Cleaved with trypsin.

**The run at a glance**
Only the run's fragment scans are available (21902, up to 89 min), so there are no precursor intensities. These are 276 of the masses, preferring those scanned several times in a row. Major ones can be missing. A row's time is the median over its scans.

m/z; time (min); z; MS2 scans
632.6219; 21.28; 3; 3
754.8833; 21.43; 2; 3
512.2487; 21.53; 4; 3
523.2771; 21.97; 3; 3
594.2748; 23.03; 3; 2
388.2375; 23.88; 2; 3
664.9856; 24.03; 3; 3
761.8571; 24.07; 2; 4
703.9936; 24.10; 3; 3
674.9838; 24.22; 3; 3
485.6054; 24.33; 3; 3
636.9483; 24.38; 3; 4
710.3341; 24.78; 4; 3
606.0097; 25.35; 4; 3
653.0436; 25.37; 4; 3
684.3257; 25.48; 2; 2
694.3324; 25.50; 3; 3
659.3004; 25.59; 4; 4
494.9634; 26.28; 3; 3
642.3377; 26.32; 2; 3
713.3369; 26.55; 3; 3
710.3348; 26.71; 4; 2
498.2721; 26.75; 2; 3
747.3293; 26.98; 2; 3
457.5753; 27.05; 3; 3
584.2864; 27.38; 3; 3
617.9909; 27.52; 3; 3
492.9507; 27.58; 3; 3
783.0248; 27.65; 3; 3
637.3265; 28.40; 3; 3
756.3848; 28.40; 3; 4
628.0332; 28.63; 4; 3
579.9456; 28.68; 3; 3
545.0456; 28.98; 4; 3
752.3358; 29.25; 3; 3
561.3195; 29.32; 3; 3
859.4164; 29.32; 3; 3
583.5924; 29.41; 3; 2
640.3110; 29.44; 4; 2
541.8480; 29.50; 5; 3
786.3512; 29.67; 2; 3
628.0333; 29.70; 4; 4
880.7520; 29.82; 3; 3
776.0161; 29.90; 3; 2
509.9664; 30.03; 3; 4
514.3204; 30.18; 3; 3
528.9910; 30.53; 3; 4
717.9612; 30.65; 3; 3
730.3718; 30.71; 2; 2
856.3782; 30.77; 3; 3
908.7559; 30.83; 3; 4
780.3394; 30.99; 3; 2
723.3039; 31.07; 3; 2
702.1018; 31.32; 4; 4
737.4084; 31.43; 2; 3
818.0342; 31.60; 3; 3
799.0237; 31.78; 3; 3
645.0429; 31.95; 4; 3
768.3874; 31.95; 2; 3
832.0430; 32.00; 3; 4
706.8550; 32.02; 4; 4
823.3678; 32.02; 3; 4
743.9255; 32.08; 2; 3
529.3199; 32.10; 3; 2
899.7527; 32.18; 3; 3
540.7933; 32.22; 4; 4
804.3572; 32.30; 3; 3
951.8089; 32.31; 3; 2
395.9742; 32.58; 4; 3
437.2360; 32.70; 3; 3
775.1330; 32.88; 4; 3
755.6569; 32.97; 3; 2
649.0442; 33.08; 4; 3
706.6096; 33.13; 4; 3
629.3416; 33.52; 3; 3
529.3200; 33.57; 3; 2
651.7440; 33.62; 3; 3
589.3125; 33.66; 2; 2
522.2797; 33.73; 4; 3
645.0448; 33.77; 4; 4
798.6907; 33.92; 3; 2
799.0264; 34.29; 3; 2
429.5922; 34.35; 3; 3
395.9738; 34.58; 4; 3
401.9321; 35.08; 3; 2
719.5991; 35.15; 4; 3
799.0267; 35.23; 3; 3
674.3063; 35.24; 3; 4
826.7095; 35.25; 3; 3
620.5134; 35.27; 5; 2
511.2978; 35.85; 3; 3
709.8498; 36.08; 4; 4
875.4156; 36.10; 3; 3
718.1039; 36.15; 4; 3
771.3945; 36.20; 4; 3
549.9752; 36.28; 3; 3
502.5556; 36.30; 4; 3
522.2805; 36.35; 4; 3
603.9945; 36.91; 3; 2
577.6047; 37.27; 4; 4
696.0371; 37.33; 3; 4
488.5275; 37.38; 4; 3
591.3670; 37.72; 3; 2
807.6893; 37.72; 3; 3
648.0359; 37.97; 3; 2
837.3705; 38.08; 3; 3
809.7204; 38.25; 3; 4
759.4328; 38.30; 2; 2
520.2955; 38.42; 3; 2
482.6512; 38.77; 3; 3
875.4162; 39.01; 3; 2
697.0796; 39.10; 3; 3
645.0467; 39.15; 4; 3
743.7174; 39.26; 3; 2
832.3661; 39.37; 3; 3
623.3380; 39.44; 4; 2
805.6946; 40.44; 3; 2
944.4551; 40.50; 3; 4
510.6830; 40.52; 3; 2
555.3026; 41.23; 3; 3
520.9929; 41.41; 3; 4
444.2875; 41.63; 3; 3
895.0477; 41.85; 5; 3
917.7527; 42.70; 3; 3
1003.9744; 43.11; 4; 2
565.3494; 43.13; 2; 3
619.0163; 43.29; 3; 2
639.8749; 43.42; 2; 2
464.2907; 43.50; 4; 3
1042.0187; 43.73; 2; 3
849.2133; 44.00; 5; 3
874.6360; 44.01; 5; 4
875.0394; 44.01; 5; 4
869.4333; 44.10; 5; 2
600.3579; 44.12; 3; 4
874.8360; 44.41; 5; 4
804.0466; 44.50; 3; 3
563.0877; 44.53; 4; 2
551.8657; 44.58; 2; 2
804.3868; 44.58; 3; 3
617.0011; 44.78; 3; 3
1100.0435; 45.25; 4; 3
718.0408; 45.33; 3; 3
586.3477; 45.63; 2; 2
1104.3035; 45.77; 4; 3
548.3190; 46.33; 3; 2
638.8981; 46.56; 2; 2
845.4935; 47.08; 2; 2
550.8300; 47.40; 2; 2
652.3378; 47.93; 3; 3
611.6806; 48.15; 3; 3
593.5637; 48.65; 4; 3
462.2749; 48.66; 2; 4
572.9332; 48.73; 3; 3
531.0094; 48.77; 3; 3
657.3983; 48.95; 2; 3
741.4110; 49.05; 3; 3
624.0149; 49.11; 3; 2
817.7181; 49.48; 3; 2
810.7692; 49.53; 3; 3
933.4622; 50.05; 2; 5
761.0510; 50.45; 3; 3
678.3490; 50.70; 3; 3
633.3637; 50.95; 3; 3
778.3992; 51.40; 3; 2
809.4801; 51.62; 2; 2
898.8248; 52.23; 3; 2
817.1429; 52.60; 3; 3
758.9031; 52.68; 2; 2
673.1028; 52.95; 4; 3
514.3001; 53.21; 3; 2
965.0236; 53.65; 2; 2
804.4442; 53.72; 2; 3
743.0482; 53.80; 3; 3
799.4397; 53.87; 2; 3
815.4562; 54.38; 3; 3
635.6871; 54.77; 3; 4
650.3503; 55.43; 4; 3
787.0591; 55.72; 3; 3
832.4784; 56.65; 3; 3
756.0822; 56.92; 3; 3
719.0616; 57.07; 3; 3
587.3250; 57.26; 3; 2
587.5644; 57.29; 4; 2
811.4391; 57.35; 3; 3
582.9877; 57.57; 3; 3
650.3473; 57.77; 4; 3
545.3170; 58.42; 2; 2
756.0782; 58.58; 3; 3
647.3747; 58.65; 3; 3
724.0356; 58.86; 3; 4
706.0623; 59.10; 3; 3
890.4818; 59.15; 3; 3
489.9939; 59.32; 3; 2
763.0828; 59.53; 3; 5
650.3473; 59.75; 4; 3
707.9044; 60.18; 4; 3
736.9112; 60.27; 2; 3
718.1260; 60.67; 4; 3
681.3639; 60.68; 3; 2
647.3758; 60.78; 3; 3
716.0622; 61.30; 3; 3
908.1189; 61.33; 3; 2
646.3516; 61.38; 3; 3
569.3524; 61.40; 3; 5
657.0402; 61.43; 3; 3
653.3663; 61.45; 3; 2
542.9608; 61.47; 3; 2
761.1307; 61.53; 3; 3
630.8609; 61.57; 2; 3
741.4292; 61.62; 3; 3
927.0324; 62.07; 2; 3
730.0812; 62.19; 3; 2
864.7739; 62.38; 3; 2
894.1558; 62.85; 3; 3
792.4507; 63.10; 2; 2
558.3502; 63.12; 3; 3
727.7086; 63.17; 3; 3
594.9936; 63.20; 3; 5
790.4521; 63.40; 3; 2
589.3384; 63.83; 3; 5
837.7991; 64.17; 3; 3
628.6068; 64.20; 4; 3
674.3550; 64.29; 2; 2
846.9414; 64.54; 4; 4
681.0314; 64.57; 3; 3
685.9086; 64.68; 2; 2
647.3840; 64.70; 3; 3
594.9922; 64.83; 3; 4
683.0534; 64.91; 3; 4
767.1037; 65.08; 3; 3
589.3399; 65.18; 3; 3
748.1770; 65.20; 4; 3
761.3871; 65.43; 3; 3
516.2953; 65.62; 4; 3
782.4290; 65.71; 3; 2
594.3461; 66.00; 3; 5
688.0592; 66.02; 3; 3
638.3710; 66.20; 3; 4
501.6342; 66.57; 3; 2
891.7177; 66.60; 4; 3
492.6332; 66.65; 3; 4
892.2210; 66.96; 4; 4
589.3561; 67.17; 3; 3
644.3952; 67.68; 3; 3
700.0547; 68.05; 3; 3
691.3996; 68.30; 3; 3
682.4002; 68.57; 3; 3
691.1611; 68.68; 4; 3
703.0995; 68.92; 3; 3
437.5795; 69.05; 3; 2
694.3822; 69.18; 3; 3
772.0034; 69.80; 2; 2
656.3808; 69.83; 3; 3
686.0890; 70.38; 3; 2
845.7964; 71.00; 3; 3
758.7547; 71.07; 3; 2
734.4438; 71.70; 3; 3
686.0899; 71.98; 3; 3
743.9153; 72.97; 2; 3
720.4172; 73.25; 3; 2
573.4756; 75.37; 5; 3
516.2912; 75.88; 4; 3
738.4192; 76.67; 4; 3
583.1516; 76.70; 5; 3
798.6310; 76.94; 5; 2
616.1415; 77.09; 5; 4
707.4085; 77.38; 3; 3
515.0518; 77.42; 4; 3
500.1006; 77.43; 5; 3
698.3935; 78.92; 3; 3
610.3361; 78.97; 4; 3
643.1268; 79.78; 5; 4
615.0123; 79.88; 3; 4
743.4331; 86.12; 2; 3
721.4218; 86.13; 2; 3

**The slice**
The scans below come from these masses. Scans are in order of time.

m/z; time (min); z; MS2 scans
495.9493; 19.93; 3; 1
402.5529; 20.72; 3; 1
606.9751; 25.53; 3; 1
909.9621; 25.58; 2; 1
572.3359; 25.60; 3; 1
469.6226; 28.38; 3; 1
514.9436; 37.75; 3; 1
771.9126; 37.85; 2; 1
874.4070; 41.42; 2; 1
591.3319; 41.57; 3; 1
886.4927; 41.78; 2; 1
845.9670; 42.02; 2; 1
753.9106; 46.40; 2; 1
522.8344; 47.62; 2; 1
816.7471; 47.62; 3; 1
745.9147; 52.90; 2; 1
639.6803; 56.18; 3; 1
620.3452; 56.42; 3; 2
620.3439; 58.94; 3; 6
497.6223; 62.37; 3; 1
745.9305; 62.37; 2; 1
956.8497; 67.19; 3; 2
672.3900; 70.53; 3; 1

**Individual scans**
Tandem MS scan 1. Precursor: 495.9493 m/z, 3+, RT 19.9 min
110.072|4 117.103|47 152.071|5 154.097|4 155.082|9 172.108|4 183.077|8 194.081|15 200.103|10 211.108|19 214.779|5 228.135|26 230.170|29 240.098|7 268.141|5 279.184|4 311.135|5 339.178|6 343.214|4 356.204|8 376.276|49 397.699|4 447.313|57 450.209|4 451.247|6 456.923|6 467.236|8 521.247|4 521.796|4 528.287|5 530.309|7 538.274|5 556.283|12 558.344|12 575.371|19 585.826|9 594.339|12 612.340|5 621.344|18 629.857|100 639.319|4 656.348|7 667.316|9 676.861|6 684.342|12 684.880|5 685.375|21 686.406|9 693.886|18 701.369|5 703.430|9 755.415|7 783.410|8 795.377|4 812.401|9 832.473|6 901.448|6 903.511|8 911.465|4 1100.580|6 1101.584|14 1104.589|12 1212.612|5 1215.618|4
Explained peaks: y1 at 376.28, y2 at 447.31, y3 at 575.37, y4 at 703.43, y5 at 832.47, y6 at 903.51, y7(2+) at 530.31, y8(2+) at 594.34, y9(2+) at 629.86, y10(2+) at 693.89, b2 at 228.14, b7 at 783.41, b8 at 911.47, y3-NH3 at 558.34, y4-NH3 at 686.41, y7-NH3(2+) at 521.80, y8-NH3(2+) at 585.83, y9-NH3(2+) at 621.34, y10-H2O(2+) at 684.88, y10-NH3(2+) at 685.38, b2-NH3 at 211.11, a7 at 755.42, QA-CO internal at 172.11, QA internal at 200.10, AQR internal at 356.20, cleaved tag at 230.17
Putative peptide: VQAQRAEQQAK[TMT6plex] (99%)

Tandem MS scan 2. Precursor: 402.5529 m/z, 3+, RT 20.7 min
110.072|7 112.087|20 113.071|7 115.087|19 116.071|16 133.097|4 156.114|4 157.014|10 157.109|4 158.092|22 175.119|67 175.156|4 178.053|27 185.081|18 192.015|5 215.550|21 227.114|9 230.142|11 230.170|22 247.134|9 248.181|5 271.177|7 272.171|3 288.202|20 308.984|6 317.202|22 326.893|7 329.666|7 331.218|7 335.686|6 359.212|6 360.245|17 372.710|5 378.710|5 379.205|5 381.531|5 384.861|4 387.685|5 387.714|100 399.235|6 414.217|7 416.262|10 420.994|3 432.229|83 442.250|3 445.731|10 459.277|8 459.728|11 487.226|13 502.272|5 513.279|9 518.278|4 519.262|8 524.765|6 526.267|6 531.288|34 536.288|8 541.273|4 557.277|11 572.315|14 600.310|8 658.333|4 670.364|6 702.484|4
Explained peaks: y1 at 175.12, y2 at 288.20, y4 at 531.29, y6(2+) at 387.71, b1 at 317.20, b2 at 432.23, b3 at 519.26, b6(2+) at 459.73, y1-H2O at 157.11, y1-NH3 at 158.09, y2-NH3 at 271.18, y4-H2O at 513.28, y5-NH3 at 670.36, y5-NH3(2+) at 335.69, y6-H2O(2+) at 378.71, y6-NH3(2+) at 379.21, b2-H2O at 414.22, b4-NH3 at 658.33, SREN internal at 487.23, imm(R-NH3) at 112.09, cleaved tag at 230.17
Putative peptide: [TMT6plex]-SDSRENLR (99%)

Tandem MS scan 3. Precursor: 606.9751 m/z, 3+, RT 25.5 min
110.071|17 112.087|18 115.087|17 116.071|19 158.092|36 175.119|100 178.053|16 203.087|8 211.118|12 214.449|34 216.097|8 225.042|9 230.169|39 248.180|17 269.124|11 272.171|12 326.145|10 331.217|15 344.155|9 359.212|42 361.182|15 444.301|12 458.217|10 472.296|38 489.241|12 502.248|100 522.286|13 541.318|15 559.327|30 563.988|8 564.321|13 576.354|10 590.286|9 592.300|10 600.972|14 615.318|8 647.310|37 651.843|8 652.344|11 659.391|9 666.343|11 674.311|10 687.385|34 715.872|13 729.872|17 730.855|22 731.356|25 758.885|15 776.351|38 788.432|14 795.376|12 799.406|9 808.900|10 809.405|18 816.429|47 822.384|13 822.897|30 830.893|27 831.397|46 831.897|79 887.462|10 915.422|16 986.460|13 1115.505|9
Explained peaks: y1 at 175.12, y3 at 361.18, y4 at 489.24, y5 at 590.29, y6 at 647.31, y7 at 776.35, y9(2+) at 502.25, y12(2+) at 674.31, y13(2+) at 730.86, b1 at 359.21, b2 at 472.30, b3 at 559.33, b4 at 687.39, b5 at 816.43, b6 at 887.46, b7(2+) at 522.29, b9(2+) at 615.32, b11(2+) at 729.87, b13(2+) at 822.90, y1-NH3 at 158.09, y3-NH3 at 344.16, y8-NH3 at 915.42, y8-NH3(2+) at 458.22, y9-NH3 at 986.46, y10-NH3 at 1115.51, b3-H2O at 541.32, b5-NH3 at 799.41, a1 at 331.22, a2 at 444.30, a4 at 659.39, a5 at 788.43, precursor-H2O(3+) at 600.97, SQ internal at 216.10, imm(R-NH3) at 112.09, cleaved tag at 230.17, y13(2+) M+1 at 731.36
Putative peptide: [TMT6plex]-EISQEAREGTQGER (99%)

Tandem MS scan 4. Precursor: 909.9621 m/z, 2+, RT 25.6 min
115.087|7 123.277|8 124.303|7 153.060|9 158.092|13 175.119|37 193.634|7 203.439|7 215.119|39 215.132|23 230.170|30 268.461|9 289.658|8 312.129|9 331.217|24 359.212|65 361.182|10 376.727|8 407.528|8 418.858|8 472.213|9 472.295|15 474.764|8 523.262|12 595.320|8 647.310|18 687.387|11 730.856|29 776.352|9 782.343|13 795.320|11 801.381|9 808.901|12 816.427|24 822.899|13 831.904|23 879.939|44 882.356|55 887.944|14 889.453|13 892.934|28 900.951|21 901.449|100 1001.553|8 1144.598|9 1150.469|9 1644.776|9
The same neutral mass as scan 3, in a different charge state and at about the same time. Recurring here: that scan's b4, b5, b13(2+), y1, y3, y6, y7 and y13(2+).
Explained peaks: y1 at 175.12, y3 at 361.18, y6 at 647.31, y7 at 776.35, y13(2+) at 730.86, b1 at 359.21, b2 at 472.30, b4 at 687.39, b5 at 816.43, b13(2+) at 822.90, y1-NH3 at 158.09, y4-NH3 at 472.21, a1 at 331.22, precursor-H2O(2+) at 900.95, precursor-NH3(2+) at 901.45, cleaved tag at 230.17
Putative peptide: [TMT6plex]-EISQEAREGTQGER (99%)

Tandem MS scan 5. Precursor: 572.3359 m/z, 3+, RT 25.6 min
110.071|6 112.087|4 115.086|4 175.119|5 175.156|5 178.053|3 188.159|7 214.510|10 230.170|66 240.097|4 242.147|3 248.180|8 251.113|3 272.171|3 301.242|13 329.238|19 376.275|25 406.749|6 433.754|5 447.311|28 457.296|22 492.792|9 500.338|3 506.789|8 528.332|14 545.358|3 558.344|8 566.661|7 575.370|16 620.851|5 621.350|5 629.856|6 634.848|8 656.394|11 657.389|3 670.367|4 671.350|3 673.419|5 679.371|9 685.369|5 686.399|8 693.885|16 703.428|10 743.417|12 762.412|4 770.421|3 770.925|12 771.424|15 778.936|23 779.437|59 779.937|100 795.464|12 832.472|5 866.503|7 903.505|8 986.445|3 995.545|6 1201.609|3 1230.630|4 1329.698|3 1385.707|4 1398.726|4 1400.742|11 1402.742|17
Compared with scan 1, this peptide measures about 229.16 Da heavier. The peaks in common include scan 1's y1, y2, y3, y4, y5, y6, y9(2+) and y10(2+). Moved by the same mass: that scan's b2 to 457.30.
Explained peaks: y1 at 376.28, y2 at 447.31, y3 at 575.37, y4 at 703.43, y5 at 832.47, y6 at 903.51, y9(2+) at 629.86, y10(2+) at 693.89, b1 at 329.24, b2 at 457.30, b3 at 528.33, b4 at 656.39, b5(2+) at 406.75, b7(2+) at 506.79, b9(2+) at 634.85, b10(2+) at 670.37, y3-NH3 at 558.34, y4-NH3 at 686.40, y9-H2O(2+) at 620.85, y10-NH3(2+) at 685.37, b5-NH3 at 795.46, b6-NH3 at 866.50, b6-NH3(2+) at 433.75, b7-NH3 at 995.55, a1 at 301.24, a3 at 500.34, precursor-NH3(3+) at 566.66, imm(R-NH3) at 112.09, cleaved tag at 230.17, y9-H2O(2+) M+1 at 621.35
Putative peptide: [TMT6plex]-VQAQRAEQQAK[TMT6plex] (99%)

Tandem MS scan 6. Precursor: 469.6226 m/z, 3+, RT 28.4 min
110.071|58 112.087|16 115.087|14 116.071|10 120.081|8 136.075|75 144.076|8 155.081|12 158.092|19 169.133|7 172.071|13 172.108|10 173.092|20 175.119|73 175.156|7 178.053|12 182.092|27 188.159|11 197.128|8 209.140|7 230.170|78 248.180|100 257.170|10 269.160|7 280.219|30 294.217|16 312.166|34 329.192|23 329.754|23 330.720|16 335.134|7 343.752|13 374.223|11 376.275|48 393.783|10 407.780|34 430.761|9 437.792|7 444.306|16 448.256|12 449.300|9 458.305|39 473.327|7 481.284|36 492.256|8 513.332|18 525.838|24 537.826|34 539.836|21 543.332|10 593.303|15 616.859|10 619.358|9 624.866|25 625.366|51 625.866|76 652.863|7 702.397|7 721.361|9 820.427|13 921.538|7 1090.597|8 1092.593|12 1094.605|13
Explained peaks: y1 at 175.12, y3 at 329.19, y4 at 492.26, y5 at 593.30, y6 at 721.36, y7 at 820.43, b1(2+) at 294.22, b2(2+) at 343.75, b3(2+) at 407.78, b4(2+) at 458.31, b5(2+) at 539.84, y1-NH3 at 158.09, y3-NH3 at 312.17, b4-H2O(2+) at 449.30, imm(R-NH3) at 112.09, imm(Y) at 136.08, cleaved tag at 230.17
Putative peptide: [TMT6plex]-K[TMT6plex]VQTYPGR (99%)

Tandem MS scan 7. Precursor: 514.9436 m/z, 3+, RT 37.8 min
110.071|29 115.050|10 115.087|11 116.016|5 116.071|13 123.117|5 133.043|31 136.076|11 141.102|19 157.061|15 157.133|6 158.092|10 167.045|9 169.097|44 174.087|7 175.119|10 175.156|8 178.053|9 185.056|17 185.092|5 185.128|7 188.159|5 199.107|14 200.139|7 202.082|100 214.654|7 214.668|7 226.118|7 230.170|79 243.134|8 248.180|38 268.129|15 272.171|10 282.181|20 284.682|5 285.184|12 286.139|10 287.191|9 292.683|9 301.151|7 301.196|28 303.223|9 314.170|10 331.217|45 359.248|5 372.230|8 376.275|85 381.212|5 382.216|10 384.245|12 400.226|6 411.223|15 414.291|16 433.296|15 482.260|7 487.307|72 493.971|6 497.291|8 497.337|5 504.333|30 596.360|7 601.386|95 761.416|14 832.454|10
Explained peaks: y1 at 376.28, y2 at 504.33, y3 at 601.39, y3(2+) at 301.20, y4 at 761.42, y4(2+) at 381.21, y5 at 832.45, b2 at 202.08, b3 at 301.15, y1-NH3 at 359.25, y2-NH3 at 487.31, y3-NH3(2+) at 292.68, b2-NH3 at 185.06, a2 at 174.09, PA-CO internal at 141.10, AL-CO internal at 157.13, PA internal at 169.10, AL internal at 185.13, PQ internal at 226.12, LE internal at 243.13, PAL internal at 282.18, ALE internal at 314.17, PALE internal at 411.22, PALEA internal at 482.26, imm(C(cam)) at 133.04, cleaved tag at 230.17
Putative peptide: SNVPALEAC[Carbamidomethyl]PQK[TMT6plex] (99%)

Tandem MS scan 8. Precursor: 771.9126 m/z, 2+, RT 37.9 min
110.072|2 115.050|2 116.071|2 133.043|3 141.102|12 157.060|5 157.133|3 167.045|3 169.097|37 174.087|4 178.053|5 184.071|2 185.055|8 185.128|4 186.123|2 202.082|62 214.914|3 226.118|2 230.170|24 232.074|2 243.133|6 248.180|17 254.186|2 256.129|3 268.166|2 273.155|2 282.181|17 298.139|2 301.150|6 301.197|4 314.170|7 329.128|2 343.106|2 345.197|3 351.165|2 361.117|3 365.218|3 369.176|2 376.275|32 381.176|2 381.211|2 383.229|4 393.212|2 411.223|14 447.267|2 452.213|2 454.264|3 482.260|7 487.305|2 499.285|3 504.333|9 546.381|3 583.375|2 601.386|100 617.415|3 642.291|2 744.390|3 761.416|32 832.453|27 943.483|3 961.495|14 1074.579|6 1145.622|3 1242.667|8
Same neutral mass as scan 7, in a different charge state and at about the same time. Recurring here: that scan's b2, b3, y1, y2, y3, y4 and y5.
Explained peaks: y1 at 376.28, y2 at 504.33, y3 at 601.39, y4 at 761.42, y5 at 832.45, y6 at 961.50, y7 at 1074.58, y8 at 1145.62, y9 at 1242.67, b2 at 202.08, b3 at 301.15, y2-NH3 at 487.31, y3-H2O at 583.38, y4-NH3 at 744.39, y6-H2O at 943.48, b2-H2O at 184.07, b2-NH3 at 185.06, b4-NH3 at 381.18, b5-NH3 at 452.21, a2 at 174.09, a3 at 273.16, PA-CO internal at 141.10, AL-CO internal at 157.13, PA internal at 169.10, AL internal at 185.13, PQ internal at 226.12, AC[Carbamidomethyl] internal at 232.07, LE internal at 243.13, VPA internal at 268.17, PAL internal at 282.18, ALE internal at 314.17, AC[Carbamidomethyl]P internal at 329.13, EAC[Carbamidomethyl]-H2O internal at 343.11, EAC[Carbamidomethyl] internal at 361.12, PALE internal at 411.22, PALEA internal at 482.26, PALEAC[Carbamidomethyl] internal at 642.29, imm(C(cam)) at 133.04, cleaved tag at 230.17
Putative peptide: SNVPALEAC[Carbamidomethyl]PQK[TMT6plex] (99%)

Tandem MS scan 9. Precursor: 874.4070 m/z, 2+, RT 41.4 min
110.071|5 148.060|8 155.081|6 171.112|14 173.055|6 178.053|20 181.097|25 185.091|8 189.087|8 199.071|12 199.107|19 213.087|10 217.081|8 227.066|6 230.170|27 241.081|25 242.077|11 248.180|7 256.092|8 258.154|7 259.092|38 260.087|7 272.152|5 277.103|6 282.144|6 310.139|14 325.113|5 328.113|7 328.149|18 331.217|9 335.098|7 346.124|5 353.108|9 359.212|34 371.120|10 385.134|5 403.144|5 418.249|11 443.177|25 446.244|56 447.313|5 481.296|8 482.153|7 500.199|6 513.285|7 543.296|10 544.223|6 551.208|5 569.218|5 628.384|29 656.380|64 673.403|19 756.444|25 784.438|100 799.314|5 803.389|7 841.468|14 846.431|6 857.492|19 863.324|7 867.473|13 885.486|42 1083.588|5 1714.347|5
Explained peaks: y1 at 148.06, y2 at 277.10, y8 at 863.32, b1 at 359.21, b2 at 446.24, b3 at 543.30, b4 at 656.38, b5 at 784.44, b6 at 885.49, b8 at 1083.59, y2-H2O at 259.09, y3-H2O at 346.12, y4-H2O at 403.14, b6-H2O at 867.47, a1 at 331.22, a2 at 418.25, a4 at 628.38, a5 at 756.44, a6 at 857.49, TP-CO internal at 171.11, DG internal at 173.06, TP-H2O internal at 181.10, SP internal at 185.09, SE-CO internal at 189.09, SE-H2O internal at 199.07, TP internal at 199.11, SE internal at 217.08, DGS-H2O internal at 242.08, DGS internal at 260.09, PTE-H2O internal at 310.14, PTE internal at 328.15, PTED internal at 443.18, PTEDG internal at 500.20, cleaved tag at 230.17
Putative peptide: [TMT6plex]-ESPLQTPTEDGSEE (99%)

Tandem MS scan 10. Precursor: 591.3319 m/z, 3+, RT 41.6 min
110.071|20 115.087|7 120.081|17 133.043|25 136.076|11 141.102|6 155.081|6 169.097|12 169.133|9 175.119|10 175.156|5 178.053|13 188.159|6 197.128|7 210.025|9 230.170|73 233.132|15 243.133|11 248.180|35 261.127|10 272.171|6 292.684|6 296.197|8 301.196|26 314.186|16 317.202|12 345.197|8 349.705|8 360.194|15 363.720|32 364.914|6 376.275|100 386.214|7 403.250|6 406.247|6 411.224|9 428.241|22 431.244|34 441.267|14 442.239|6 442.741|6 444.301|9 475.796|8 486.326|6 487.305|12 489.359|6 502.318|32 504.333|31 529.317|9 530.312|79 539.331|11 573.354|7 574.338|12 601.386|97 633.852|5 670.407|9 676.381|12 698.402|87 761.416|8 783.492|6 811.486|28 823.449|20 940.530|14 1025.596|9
Relative to scan 8, this peptide measures about 229.16 Da heavier. Shared peaks include scan 8's y1, y2, y3 and y4. Moved by the same mass: scan 8's b2 to 431.24, b3 to 530.31.
Explained peaks: y1 at 376.28, y2 at 504.33, y3 at 601.39, y3(2+) at 301.20, y4 at 761.42, b1 at 317.20, b2 at 431.24, b3 at 530.31, b5 at 698.40, b6 at 811.49, b7 at 940.53, y2-H2O at 486.33, y2-NH3 at 487.31, y3-NH3(2+) at 292.68, a2 at 403.25, a3 at 502.32, a5 at 670.41, a6 at 783.49, PA-CO internal at 141.10, PA internal at 169.10, VP-CO internal at 169.13, VP internal at 197.13, LE internal at 243.13, PALE internal at 411.22, imm(C(cam)) at 133.04, cleaved tag at 230.17
Putative peptide: [TMT6plex]-SNVPALEAC[Carbamidomethyl]PQK[TMT6plex] (99%)

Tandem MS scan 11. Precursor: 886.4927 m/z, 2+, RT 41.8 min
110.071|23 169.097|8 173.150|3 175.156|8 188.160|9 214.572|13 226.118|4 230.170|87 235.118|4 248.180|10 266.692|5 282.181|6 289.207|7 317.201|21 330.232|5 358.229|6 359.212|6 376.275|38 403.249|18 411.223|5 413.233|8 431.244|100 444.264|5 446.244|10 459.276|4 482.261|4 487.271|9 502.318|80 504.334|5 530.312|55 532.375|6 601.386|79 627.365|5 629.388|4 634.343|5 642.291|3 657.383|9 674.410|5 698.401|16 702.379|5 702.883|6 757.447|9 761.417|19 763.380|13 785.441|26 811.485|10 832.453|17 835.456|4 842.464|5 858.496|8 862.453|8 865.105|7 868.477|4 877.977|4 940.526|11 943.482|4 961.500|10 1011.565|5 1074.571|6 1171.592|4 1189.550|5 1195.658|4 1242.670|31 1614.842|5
Same neutral mass as scan 10, in a different charge state and at about the same time. Recurring here: that scan's b3, b5, b6, b7, y1, y2, y3 and y4.
Explained peaks: y1 at 376.28, y2 at 504.33, y3 at 601.39, y4 at 761.42, y5 at 832.45, y6 at 961.50, y7 at 1074.57, y9 at 1242.67, b1 at 317.20, b2 at 431.24, b3 at 530.31, b4 at 627.37, b5 at 698.40, b6 at 811.49, b7 at 940.53, b8 at 1011.57, b9 at 1171.59, y6-H2O at 943.48, b2-H2O at 413.23, a1 at 289.21, a2 at 403.25, a3 at 502.32, precursor-NH3(2+) at 877.98, PA internal at 169.10, PQ internal at 226.12, PAL internal at 282.18, PALE internal at 411.22, PALEA internal at 482.26, PALEAC[Carbamidomethyl] internal at 642.29, cleaved tag at 230.17
Putative peptide: [TMT6plex]-SNVPALEAC[Carbamidomethyl]PQK[TMT6plex] (99%)
Further peaks fit a co-eluting peptide: [TMT6plex]-QEFEVM[Oxidation]EDHAGTYGLGDRK[TMT6plex], 3+, precursor 886.10. Ions: b2 at 487.27, y2 at 532.38, b3 at 634.34, b4 at 763.38, b5 at 862.45, y9 at 1195.66

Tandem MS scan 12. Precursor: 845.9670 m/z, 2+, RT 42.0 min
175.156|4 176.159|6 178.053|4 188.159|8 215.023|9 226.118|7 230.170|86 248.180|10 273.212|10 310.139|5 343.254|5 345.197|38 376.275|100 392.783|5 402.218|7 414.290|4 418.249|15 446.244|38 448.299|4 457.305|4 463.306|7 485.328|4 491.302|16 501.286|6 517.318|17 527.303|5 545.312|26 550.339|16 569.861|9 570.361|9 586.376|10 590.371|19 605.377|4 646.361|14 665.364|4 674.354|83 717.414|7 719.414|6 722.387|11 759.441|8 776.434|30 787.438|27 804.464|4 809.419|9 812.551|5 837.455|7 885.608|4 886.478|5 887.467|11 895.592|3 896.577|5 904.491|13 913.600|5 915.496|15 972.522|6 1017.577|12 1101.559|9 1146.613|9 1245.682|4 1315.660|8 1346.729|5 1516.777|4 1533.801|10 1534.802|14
Explained peaks: y1 at 376.28, y2 at 491.30, y3 at 590.37, y4 at 719.41, y5 at 776.43, y6 at 904.49, y7 at 1017.58, y8 at 1146.61, y9 at 1245.68, y10 at 1346.73, b1 at 345.20, b2 at 446.24, b3 at 545.31, b4 at 674.35, b5 at 787.44, b6 at 915.50, b7 at 972.52, b8 at 1101.56, b10 at 1315.66, y6-H2O at 886.48, y6-NH3 at 887.47, y10-NH3(2+) at 665.36, b3-H2O at 527.30, a2 at 418.25, a3 at 517.32, a4 at 646.36, a5 at 759.44, precursor-NH3(2+) at 837.46, cleaved tag at 230.17
Putative peptide: [TMT6plex]-DTVEIQGEVDK[TMT6plex] (99%)

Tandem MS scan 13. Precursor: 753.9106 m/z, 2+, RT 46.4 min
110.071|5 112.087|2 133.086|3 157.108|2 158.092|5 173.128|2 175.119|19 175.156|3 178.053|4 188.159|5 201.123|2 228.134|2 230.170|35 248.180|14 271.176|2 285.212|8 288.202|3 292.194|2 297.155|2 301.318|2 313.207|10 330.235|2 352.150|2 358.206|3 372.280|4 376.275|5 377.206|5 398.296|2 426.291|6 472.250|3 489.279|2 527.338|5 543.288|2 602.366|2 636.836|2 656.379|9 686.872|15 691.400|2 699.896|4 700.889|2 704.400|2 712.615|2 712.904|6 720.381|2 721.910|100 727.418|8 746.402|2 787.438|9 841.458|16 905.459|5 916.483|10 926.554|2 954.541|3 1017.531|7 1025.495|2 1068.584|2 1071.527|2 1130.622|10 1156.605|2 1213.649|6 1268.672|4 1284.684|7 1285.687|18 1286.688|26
Explained peaks: y1 at 175.12, y2 at 288.20, y4 at 489.28, y5 at 602.37, y7 at 787.44, y8 at 916.48, y9 at 1017.53, y10 at 1130.62, b1 at 377.21, b4 at 720.38, b6 at 905.46, y1-H2O at 157.11, y1-NH3 at 158.09, y2-NH3 at 271.18, y3-NH3 at 358.21, y4-NH3 at 472.25, b2-CH4SO at 426.29, b3-CH4SO at 527.34, b4-CH4SO at 656.38, b5-CH4SO at 727.42, b6-CH4SO at 841.46, b7-CH4SO at 954.54, b8-CH4SO at 1068.58, precursor-CH4SO(2+) at 721.91, imm(R-NH3) at 112.09, cleaved tag at 230.17
Putative peptide: [TMT6plex]-M[Oxidation]LTEANLNSLR (99%)

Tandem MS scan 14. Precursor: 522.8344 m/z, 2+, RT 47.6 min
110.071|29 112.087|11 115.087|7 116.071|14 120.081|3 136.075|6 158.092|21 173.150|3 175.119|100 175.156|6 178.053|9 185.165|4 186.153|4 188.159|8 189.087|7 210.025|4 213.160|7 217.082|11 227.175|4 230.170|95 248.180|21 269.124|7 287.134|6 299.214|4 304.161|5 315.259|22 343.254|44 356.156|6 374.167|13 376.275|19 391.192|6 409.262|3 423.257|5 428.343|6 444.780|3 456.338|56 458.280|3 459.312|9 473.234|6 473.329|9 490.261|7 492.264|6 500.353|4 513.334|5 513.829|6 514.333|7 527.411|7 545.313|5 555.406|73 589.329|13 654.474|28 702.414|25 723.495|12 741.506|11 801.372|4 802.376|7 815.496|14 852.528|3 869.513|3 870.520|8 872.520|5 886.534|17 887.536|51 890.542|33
Explained peaks: y1 at 175.12, y2 at 304.16, y3 at 391.19, y4 at 490.26, y5 at 589.33, y6 at 702.41, b1 at 343.25, b2 at 456.34, b3 at 555.41, b4 at 654.47, b5 at 741.51, y1-NH3 at 158.09, y2-NH3 at 287.13, y3-NH3 at 374.17, y4-NH3 at 473.23, b5-H2O at 723.50, a1 at 315.26, a2 at 428.34, a3 at 527.41, precursor-H2O(2+) at 513.83, LV-CO internal at 185.17, SE-CO internal at 189.09, LV internal at 213.16, SE internal at 217.08, imm(R-NH3) at 112.09, cleaved tag at 230.17, precursor-H2O(2+) M+1 at 514.33
Putative peptide: [TMT6plex]-LLVVSER (99%)

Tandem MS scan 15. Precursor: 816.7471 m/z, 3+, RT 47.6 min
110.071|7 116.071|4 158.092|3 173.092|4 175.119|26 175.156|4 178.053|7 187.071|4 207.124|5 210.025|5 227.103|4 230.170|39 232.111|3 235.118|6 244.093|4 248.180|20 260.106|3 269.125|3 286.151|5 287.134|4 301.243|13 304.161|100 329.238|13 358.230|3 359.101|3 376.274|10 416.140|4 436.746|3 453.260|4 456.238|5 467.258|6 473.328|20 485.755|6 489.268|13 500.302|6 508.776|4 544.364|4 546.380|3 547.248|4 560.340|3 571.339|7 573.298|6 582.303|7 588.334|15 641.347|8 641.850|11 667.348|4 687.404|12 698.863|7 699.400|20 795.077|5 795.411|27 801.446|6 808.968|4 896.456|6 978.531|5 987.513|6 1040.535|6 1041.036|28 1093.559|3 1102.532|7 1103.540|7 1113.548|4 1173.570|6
Explained peaks: y1 at 175.12, y2 at 304.16, y5 at 547.25, b1 at 329.24, b2 at 489.27, b3 at 588.33, b4 at 687.40, b5 at 801.45, b7 at 987.51, b8 at 1102.53, b9 at 1173.57, y1-NH3 at 158.09, y2-H2O at 286.15, y2-NH3 at 287.13, y8-NH3 at 896.46, a1 at 301.24, a3 at 560.34, precursor-CH4SO(3+) at 795.08, GAD internal at 244.09, NADD internal at 416.14, cleaved tag at 230.17, precursor-CH4SO(3+) M+1 at 795.41, b8 M+1 at 1103.54
Putative peptide: [TMT6plex]-VC[Carbamidomethyl]VVNADDALTM[Oxidation]PIRGADER selected as M+1 (99%)

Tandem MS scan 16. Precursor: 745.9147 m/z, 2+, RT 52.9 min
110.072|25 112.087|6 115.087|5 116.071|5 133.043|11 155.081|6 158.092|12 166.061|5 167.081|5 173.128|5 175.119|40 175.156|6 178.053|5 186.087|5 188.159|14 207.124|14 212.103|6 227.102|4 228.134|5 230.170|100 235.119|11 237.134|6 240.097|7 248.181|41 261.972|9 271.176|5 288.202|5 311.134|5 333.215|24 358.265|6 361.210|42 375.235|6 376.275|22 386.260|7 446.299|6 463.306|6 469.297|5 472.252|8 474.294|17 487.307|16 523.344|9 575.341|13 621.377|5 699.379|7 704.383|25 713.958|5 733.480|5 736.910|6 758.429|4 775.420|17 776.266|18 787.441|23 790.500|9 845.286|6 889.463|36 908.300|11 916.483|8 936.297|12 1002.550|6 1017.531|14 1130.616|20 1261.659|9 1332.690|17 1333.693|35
Against scan 13, this peptide measures about 15.99 Da lighter. Recurring here: scan 13's y1, y2, y7, y8, y9 and y10. Shifted by that mass: that scan's b1 to 361.21, b4 to 704.38, b6 to 889.46.
Explained peaks: y1 at 175.12, y2 at 288.20, y3 at 375.24, y7 at 787.44, y8 at 916.48, y9 at 1017.53, y10 at 1130.62, b1 at 361.21, b2 at 474.29, b3 at 575.34, b4 at 704.38, b5 at 775.42, b6 at 889.46, b7 at 1002.55, y1-NH3 at 158.09, y2-NH3 at 271.18, y4-NH3 at 472.25, y6-NH3 at 699.38, a1 at 333.22, a2 at 446.30, precursor-H2O(2+) at 736.91, imm(R-NH3) at 112.09, cleaved tag at 230.17
Putative peptide: [TMT6plex]-MLTEANLNSLR (99%)

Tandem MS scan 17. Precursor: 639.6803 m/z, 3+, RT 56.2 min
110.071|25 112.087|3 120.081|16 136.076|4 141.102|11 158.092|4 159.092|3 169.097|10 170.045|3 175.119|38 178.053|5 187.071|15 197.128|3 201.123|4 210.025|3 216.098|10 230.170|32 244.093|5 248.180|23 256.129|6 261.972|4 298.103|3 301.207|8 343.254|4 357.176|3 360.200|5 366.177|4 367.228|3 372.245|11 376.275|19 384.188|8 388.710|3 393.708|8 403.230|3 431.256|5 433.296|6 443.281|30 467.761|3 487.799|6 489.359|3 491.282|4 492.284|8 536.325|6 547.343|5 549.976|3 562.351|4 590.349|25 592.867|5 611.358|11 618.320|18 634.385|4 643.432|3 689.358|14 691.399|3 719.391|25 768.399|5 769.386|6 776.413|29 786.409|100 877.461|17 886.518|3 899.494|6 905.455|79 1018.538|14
Explained peaks: y1 at 175.12, y3 at 403.23, y5 at 618.32, y6 at 689.36, y7 at 786.41, y7(2+) at 393.71, y8 at 899.49, b1 at 301.21, b2 at 372.25, b3 at 443.28, b4 at 590.35, b5 at 719.39, b6 at 776.41, b7 at 905.46, b8 at 1018.54, y1-NH3 at 158.09, y7-H2O at 768.40, y7-NH3 at 769.39, a4 at 562.35, a5 at 691.40, a7 at 877.46, PA-CO internal at 141.10, PA internal at 169.10, EG internal at 187.07, SQ internal at 216.10, PAS internal at 256.13, QID internal at 357.18, PASQ internal at 384.19, imm(R-NH3) at 112.09, imm(F) at 120.08, cleaved tag at 230.17
Putative peptide: [TMT6plex]-AAAFEGELIPASQIDR (99%)

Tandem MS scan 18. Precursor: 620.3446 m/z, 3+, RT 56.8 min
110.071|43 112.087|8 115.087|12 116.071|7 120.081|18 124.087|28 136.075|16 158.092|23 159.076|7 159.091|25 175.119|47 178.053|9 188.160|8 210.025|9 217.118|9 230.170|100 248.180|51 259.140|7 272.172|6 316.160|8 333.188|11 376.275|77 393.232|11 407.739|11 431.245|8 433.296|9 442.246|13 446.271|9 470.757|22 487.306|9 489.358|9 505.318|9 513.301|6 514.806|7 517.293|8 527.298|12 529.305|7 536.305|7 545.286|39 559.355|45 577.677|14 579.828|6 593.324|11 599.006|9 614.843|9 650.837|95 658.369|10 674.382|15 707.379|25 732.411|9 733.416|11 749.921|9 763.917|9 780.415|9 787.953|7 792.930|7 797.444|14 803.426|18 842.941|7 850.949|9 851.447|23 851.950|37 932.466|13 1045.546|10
Explained peaks: y1 at 175.12, y3 at 333.19, y4 at 446.27, y5 at 559.36, y6 at 674.38, y7 at 803.43, y8 at 932.47, y9 at 1045.55, b2 at 431.25, b3 at 545.29, b4 at 658.37, b5(2+) at 407.74, b8(2+) at 593.32, b9(2+) at 650.84, b10(2+) at 707.38, b11(2+) at 763.92, y1-NH3 at 158.09, y2-NH3 at 259.14, y3-NH3 at 316.16, b5-NH3 at 797.44, a3 at 517.29, imm(R-NH3) at 112.09, cleaved tag at 230.17
Putative peptide: [TMT6plex]-SNNIRIEEDLLGTR (99%)

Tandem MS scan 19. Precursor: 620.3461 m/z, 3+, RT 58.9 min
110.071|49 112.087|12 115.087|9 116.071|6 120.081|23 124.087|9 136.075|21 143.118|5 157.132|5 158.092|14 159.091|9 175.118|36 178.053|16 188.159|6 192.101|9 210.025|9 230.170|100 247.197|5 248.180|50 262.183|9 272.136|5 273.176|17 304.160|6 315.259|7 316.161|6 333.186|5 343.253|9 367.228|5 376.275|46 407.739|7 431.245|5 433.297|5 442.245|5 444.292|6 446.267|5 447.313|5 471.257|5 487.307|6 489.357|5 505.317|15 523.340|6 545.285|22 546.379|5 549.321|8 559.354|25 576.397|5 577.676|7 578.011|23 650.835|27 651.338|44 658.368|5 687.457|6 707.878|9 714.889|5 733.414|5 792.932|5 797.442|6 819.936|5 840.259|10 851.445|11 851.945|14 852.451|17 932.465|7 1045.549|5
The same precursor as scan 18, but 2 min later. Shared peaks include that scan's b5(2+), b9(2+), y1, y3, y4, y5, y8 and y9.
Explained peaks: y1 at 175.12, y3 at 333.19, y4 at 446.27, y5 at 559.35, y8 at 932.47, y9 at 1045.55, y12(2+) at 714.89, b2 at 431.25, b3 at 545.29, b4 at 658.37, b5(2+) at 407.74, b9(2+) at 650.84, y1-NH3 at 158.09, y3-NH3 at 316.16, b5-NH3 at 797.44, imm(R-NH3) at 112.09, cleaved tag at 230.17
Putative peptide: [TMT6plex]-SNNIRIEEDLLGTR (99%)

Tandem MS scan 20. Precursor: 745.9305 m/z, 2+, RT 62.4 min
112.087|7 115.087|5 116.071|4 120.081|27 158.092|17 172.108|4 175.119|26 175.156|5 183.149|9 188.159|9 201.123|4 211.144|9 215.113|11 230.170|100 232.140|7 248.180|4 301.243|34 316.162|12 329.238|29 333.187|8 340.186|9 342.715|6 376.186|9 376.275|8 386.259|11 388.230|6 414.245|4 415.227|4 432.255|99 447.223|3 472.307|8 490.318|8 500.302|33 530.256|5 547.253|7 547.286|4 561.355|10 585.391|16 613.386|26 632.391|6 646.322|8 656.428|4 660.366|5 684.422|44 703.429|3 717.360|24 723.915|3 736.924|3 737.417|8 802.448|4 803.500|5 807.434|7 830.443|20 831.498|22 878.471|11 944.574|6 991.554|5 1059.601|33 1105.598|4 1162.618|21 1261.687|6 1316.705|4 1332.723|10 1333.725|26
Explained peaks: y1 at 175.12, y2 at 232.14, y3 at 333.19, y4 at 432.26, y5 at 547.29, y6 at 660.37, y7 at 807.43, y8 at 878.47, y9 at 991.55, y10 at 1105.60, y11 at 1162.62, b1 at 329.24, b2 at 386.26, b3 at 500.30, b4 at 613.39, b5 at 684.42, b6 at 831.50, b7 at 944.57, b8 at 1059.60, y1-NH3 at 158.09, y2-NH3 at 215.11, y3-NH3 at 316.16, y4-H2O at 414.25, y4-NH3 at 415.23, y5-NH3 at 530.26, a1 at 301.24, a3 at 472.31, a4 at 585.39, a5 at 656.43, a6 at 803.50, precursor-H2O(2+) at 736.92, precursor-NH3(2+) at 737.42, VT internal at 201.12, FLD internal at 376.19, AFLD internal at 447.22, imm(R-NH3) at 112.09, imm(F) at 120.08, cleaved tag at 230.17
Putative peptide: [TMT6plex]-VGNLAFLDVTGR (99%)
Further peaks fit a co-eluting peptide: [TMT6plex]-SDDVALPLEFTDAAANK[TMT6plex], 3+, precursor 745.73. Ions: y1 at 376.28, y2 at 490.32, b3 at 547.25, y3 at 561.36, y4 at 632.39, b4 at 646.32, y5 at 703.43, b5 at 717.36, b6 at 830.44

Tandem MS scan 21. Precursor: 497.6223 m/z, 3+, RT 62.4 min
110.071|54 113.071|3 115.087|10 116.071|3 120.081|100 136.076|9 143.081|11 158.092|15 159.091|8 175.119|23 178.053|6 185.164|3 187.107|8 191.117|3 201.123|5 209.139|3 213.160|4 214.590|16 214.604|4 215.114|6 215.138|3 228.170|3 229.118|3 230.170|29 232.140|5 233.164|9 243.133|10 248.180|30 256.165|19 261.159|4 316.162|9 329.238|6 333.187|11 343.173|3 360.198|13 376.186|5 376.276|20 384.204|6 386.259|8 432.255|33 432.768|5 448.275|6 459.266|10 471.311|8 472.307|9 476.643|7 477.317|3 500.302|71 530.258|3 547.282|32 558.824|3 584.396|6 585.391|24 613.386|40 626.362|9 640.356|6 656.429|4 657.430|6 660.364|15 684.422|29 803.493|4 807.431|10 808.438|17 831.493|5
Same neutral mass as scan 20, at another charge and at about the same time. Shared peaks include that scan's b6, y1, y2, y3, y4, y5, y6 and y7.
Explained peaks: y1 at 175.12, y2 at 232.14, y3 at 333.19, y4 at 432.26, y5 at 547.28, y6 at 660.36, y7 at 807.43, b1 at 329.24, b2 at 386.26, b3 at 500.30, b4 at 613.39, b5 at 684.42, b6 at 831.49, y1-NH3 at 158.09, y2-NH3 at 215.11, y3-NH3 at 316.16, y5-NH3 at 530.26, a3 at 472.31, a4 at 585.39, a5 at 656.43, a6 at 803.49, VT internal at 201.12, LD internal at 229.12, FL-CO internal at 233.16, FL internal at 261.16, FLD internal at 376.19, imm(F) at 120.08, cleaved tag at 230.17
Putative peptide: [TMT6plex]-VGNLAFLDVTGR (99%)

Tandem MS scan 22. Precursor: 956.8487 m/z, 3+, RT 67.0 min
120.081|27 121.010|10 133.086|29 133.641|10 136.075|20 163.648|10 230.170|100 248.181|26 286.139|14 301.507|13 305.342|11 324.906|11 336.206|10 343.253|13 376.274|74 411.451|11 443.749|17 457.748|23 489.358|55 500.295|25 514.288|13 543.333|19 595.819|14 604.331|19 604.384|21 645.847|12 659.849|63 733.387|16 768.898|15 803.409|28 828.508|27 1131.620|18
Explained peaks: y1 at 376.27, y2 at 489.36, y3 at 604.38, y8 at 1131.62, b1 at 343.25, b4(2+) at 336.21, b6(2+) at 457.75, b7(2+) at 514.29, b8(2+) at 595.82, b9(2+) at 659.85, b10(2+) at 733.39, b11(2+) at 768.90, b12-H2O(2+) at 803.41, GEV internal at 286.14, imm(F) at 120.08, imm(Y) at 136.08, cleaved tag at 230.17
Putative peptide: [TMT6plex]-IGRDNEIYQFASIGEVNQDLK[TMT6plex] selected as M+1 (99%)

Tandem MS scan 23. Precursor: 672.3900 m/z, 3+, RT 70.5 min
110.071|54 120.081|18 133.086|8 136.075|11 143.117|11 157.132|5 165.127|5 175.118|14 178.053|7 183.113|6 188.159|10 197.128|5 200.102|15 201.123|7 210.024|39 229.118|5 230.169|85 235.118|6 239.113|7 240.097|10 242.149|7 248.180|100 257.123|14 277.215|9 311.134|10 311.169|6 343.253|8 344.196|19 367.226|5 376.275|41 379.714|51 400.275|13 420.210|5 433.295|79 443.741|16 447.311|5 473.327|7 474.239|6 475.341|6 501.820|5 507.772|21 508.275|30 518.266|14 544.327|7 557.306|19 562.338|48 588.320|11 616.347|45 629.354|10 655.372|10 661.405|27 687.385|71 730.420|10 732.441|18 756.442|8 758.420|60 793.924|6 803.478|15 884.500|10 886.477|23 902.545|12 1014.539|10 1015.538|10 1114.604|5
Explained peaks: y1 at 376.28, y2 at 433.30, y3 at 562.34, y4 at 661.41, y5 at 732.44, y6 at 803.48, y7 at 902.55, b2 at 400.28, b4 at 616.35, b5 at 687.39, b6 at 758.42, b7 at 886.48, b8 at 1014.54, y3-H2O at 544.33, a3 at 473.33, VAA internal at 242.15, cleaved tag at 230.17, b8 M+1 at 1015.54
Putative peptide: [TMT6plex]-GLTDAAQQVVAAVEGK[TMT6plex] (99%)

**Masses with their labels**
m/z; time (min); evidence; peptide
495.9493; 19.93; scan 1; VQAQRAEQQAK[TMT6plex]
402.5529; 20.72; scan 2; [TMT6plex]-SDSRENLR
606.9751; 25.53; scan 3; [TMT6plex]-EISQEAREGTQGER
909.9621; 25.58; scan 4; [TMT6plex]-EISQEAREGTQGER
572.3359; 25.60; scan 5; [TMT6plex]-VQAQRAEQQAK[TMT6plex]
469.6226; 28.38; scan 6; [TMT6plex]-K[TMT6plex]VQTYPGR
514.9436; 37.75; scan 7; SNVPALEAC[Carbamidomethyl]PQK[TMT6plex]
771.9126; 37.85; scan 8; SNVPALEAC[Carbamidomethyl]PQK[TMT6plex]
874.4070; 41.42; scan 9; [TMT6plex]-ESPLQTPTEDGSEE
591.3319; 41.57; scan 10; [TMT6plex]-SNVPALEAC[Carbamidomethyl]PQK[TMT6plex]
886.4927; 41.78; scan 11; [TMT6plex]-SNVPALEAC[Carbamidomethyl]PQK[TMT6plex]
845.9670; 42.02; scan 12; [TMT6plex]-DTVEIQGEVDK[TMT6plex]
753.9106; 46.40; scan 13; [TMT6plex]-M[Oxidation]LTEANLNSLR
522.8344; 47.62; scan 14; [TMT6plex]-LLVVSER
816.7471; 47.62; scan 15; [TMT6plex]-VC[Carbamidomethyl]VVNADDALTM[Oxidation]PIRGADER selected as M+1
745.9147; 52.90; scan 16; [TMT6plex]-MLTEANLNSLR
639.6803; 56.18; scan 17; [TMT6plex]-AAAFEGELIPASQIDR
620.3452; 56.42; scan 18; [TMT6plex]-SNNIRIEEDLLGTR
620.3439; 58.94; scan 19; [TMT6plex]-SNNIRIEEDLLGTR
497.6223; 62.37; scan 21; [TMT6plex]-VGNLAFLDVTGR
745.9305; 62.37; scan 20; [TMT6plex]-VGNLAFLDVTGR
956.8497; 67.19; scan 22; [TMT6plex]-IGRDNEIYQFASIGEVNQDLK[TMT6plex] selected as M+1
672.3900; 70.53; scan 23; [TMT6plex]-GLTDAAQQVVAAVEGK[TMT6plex]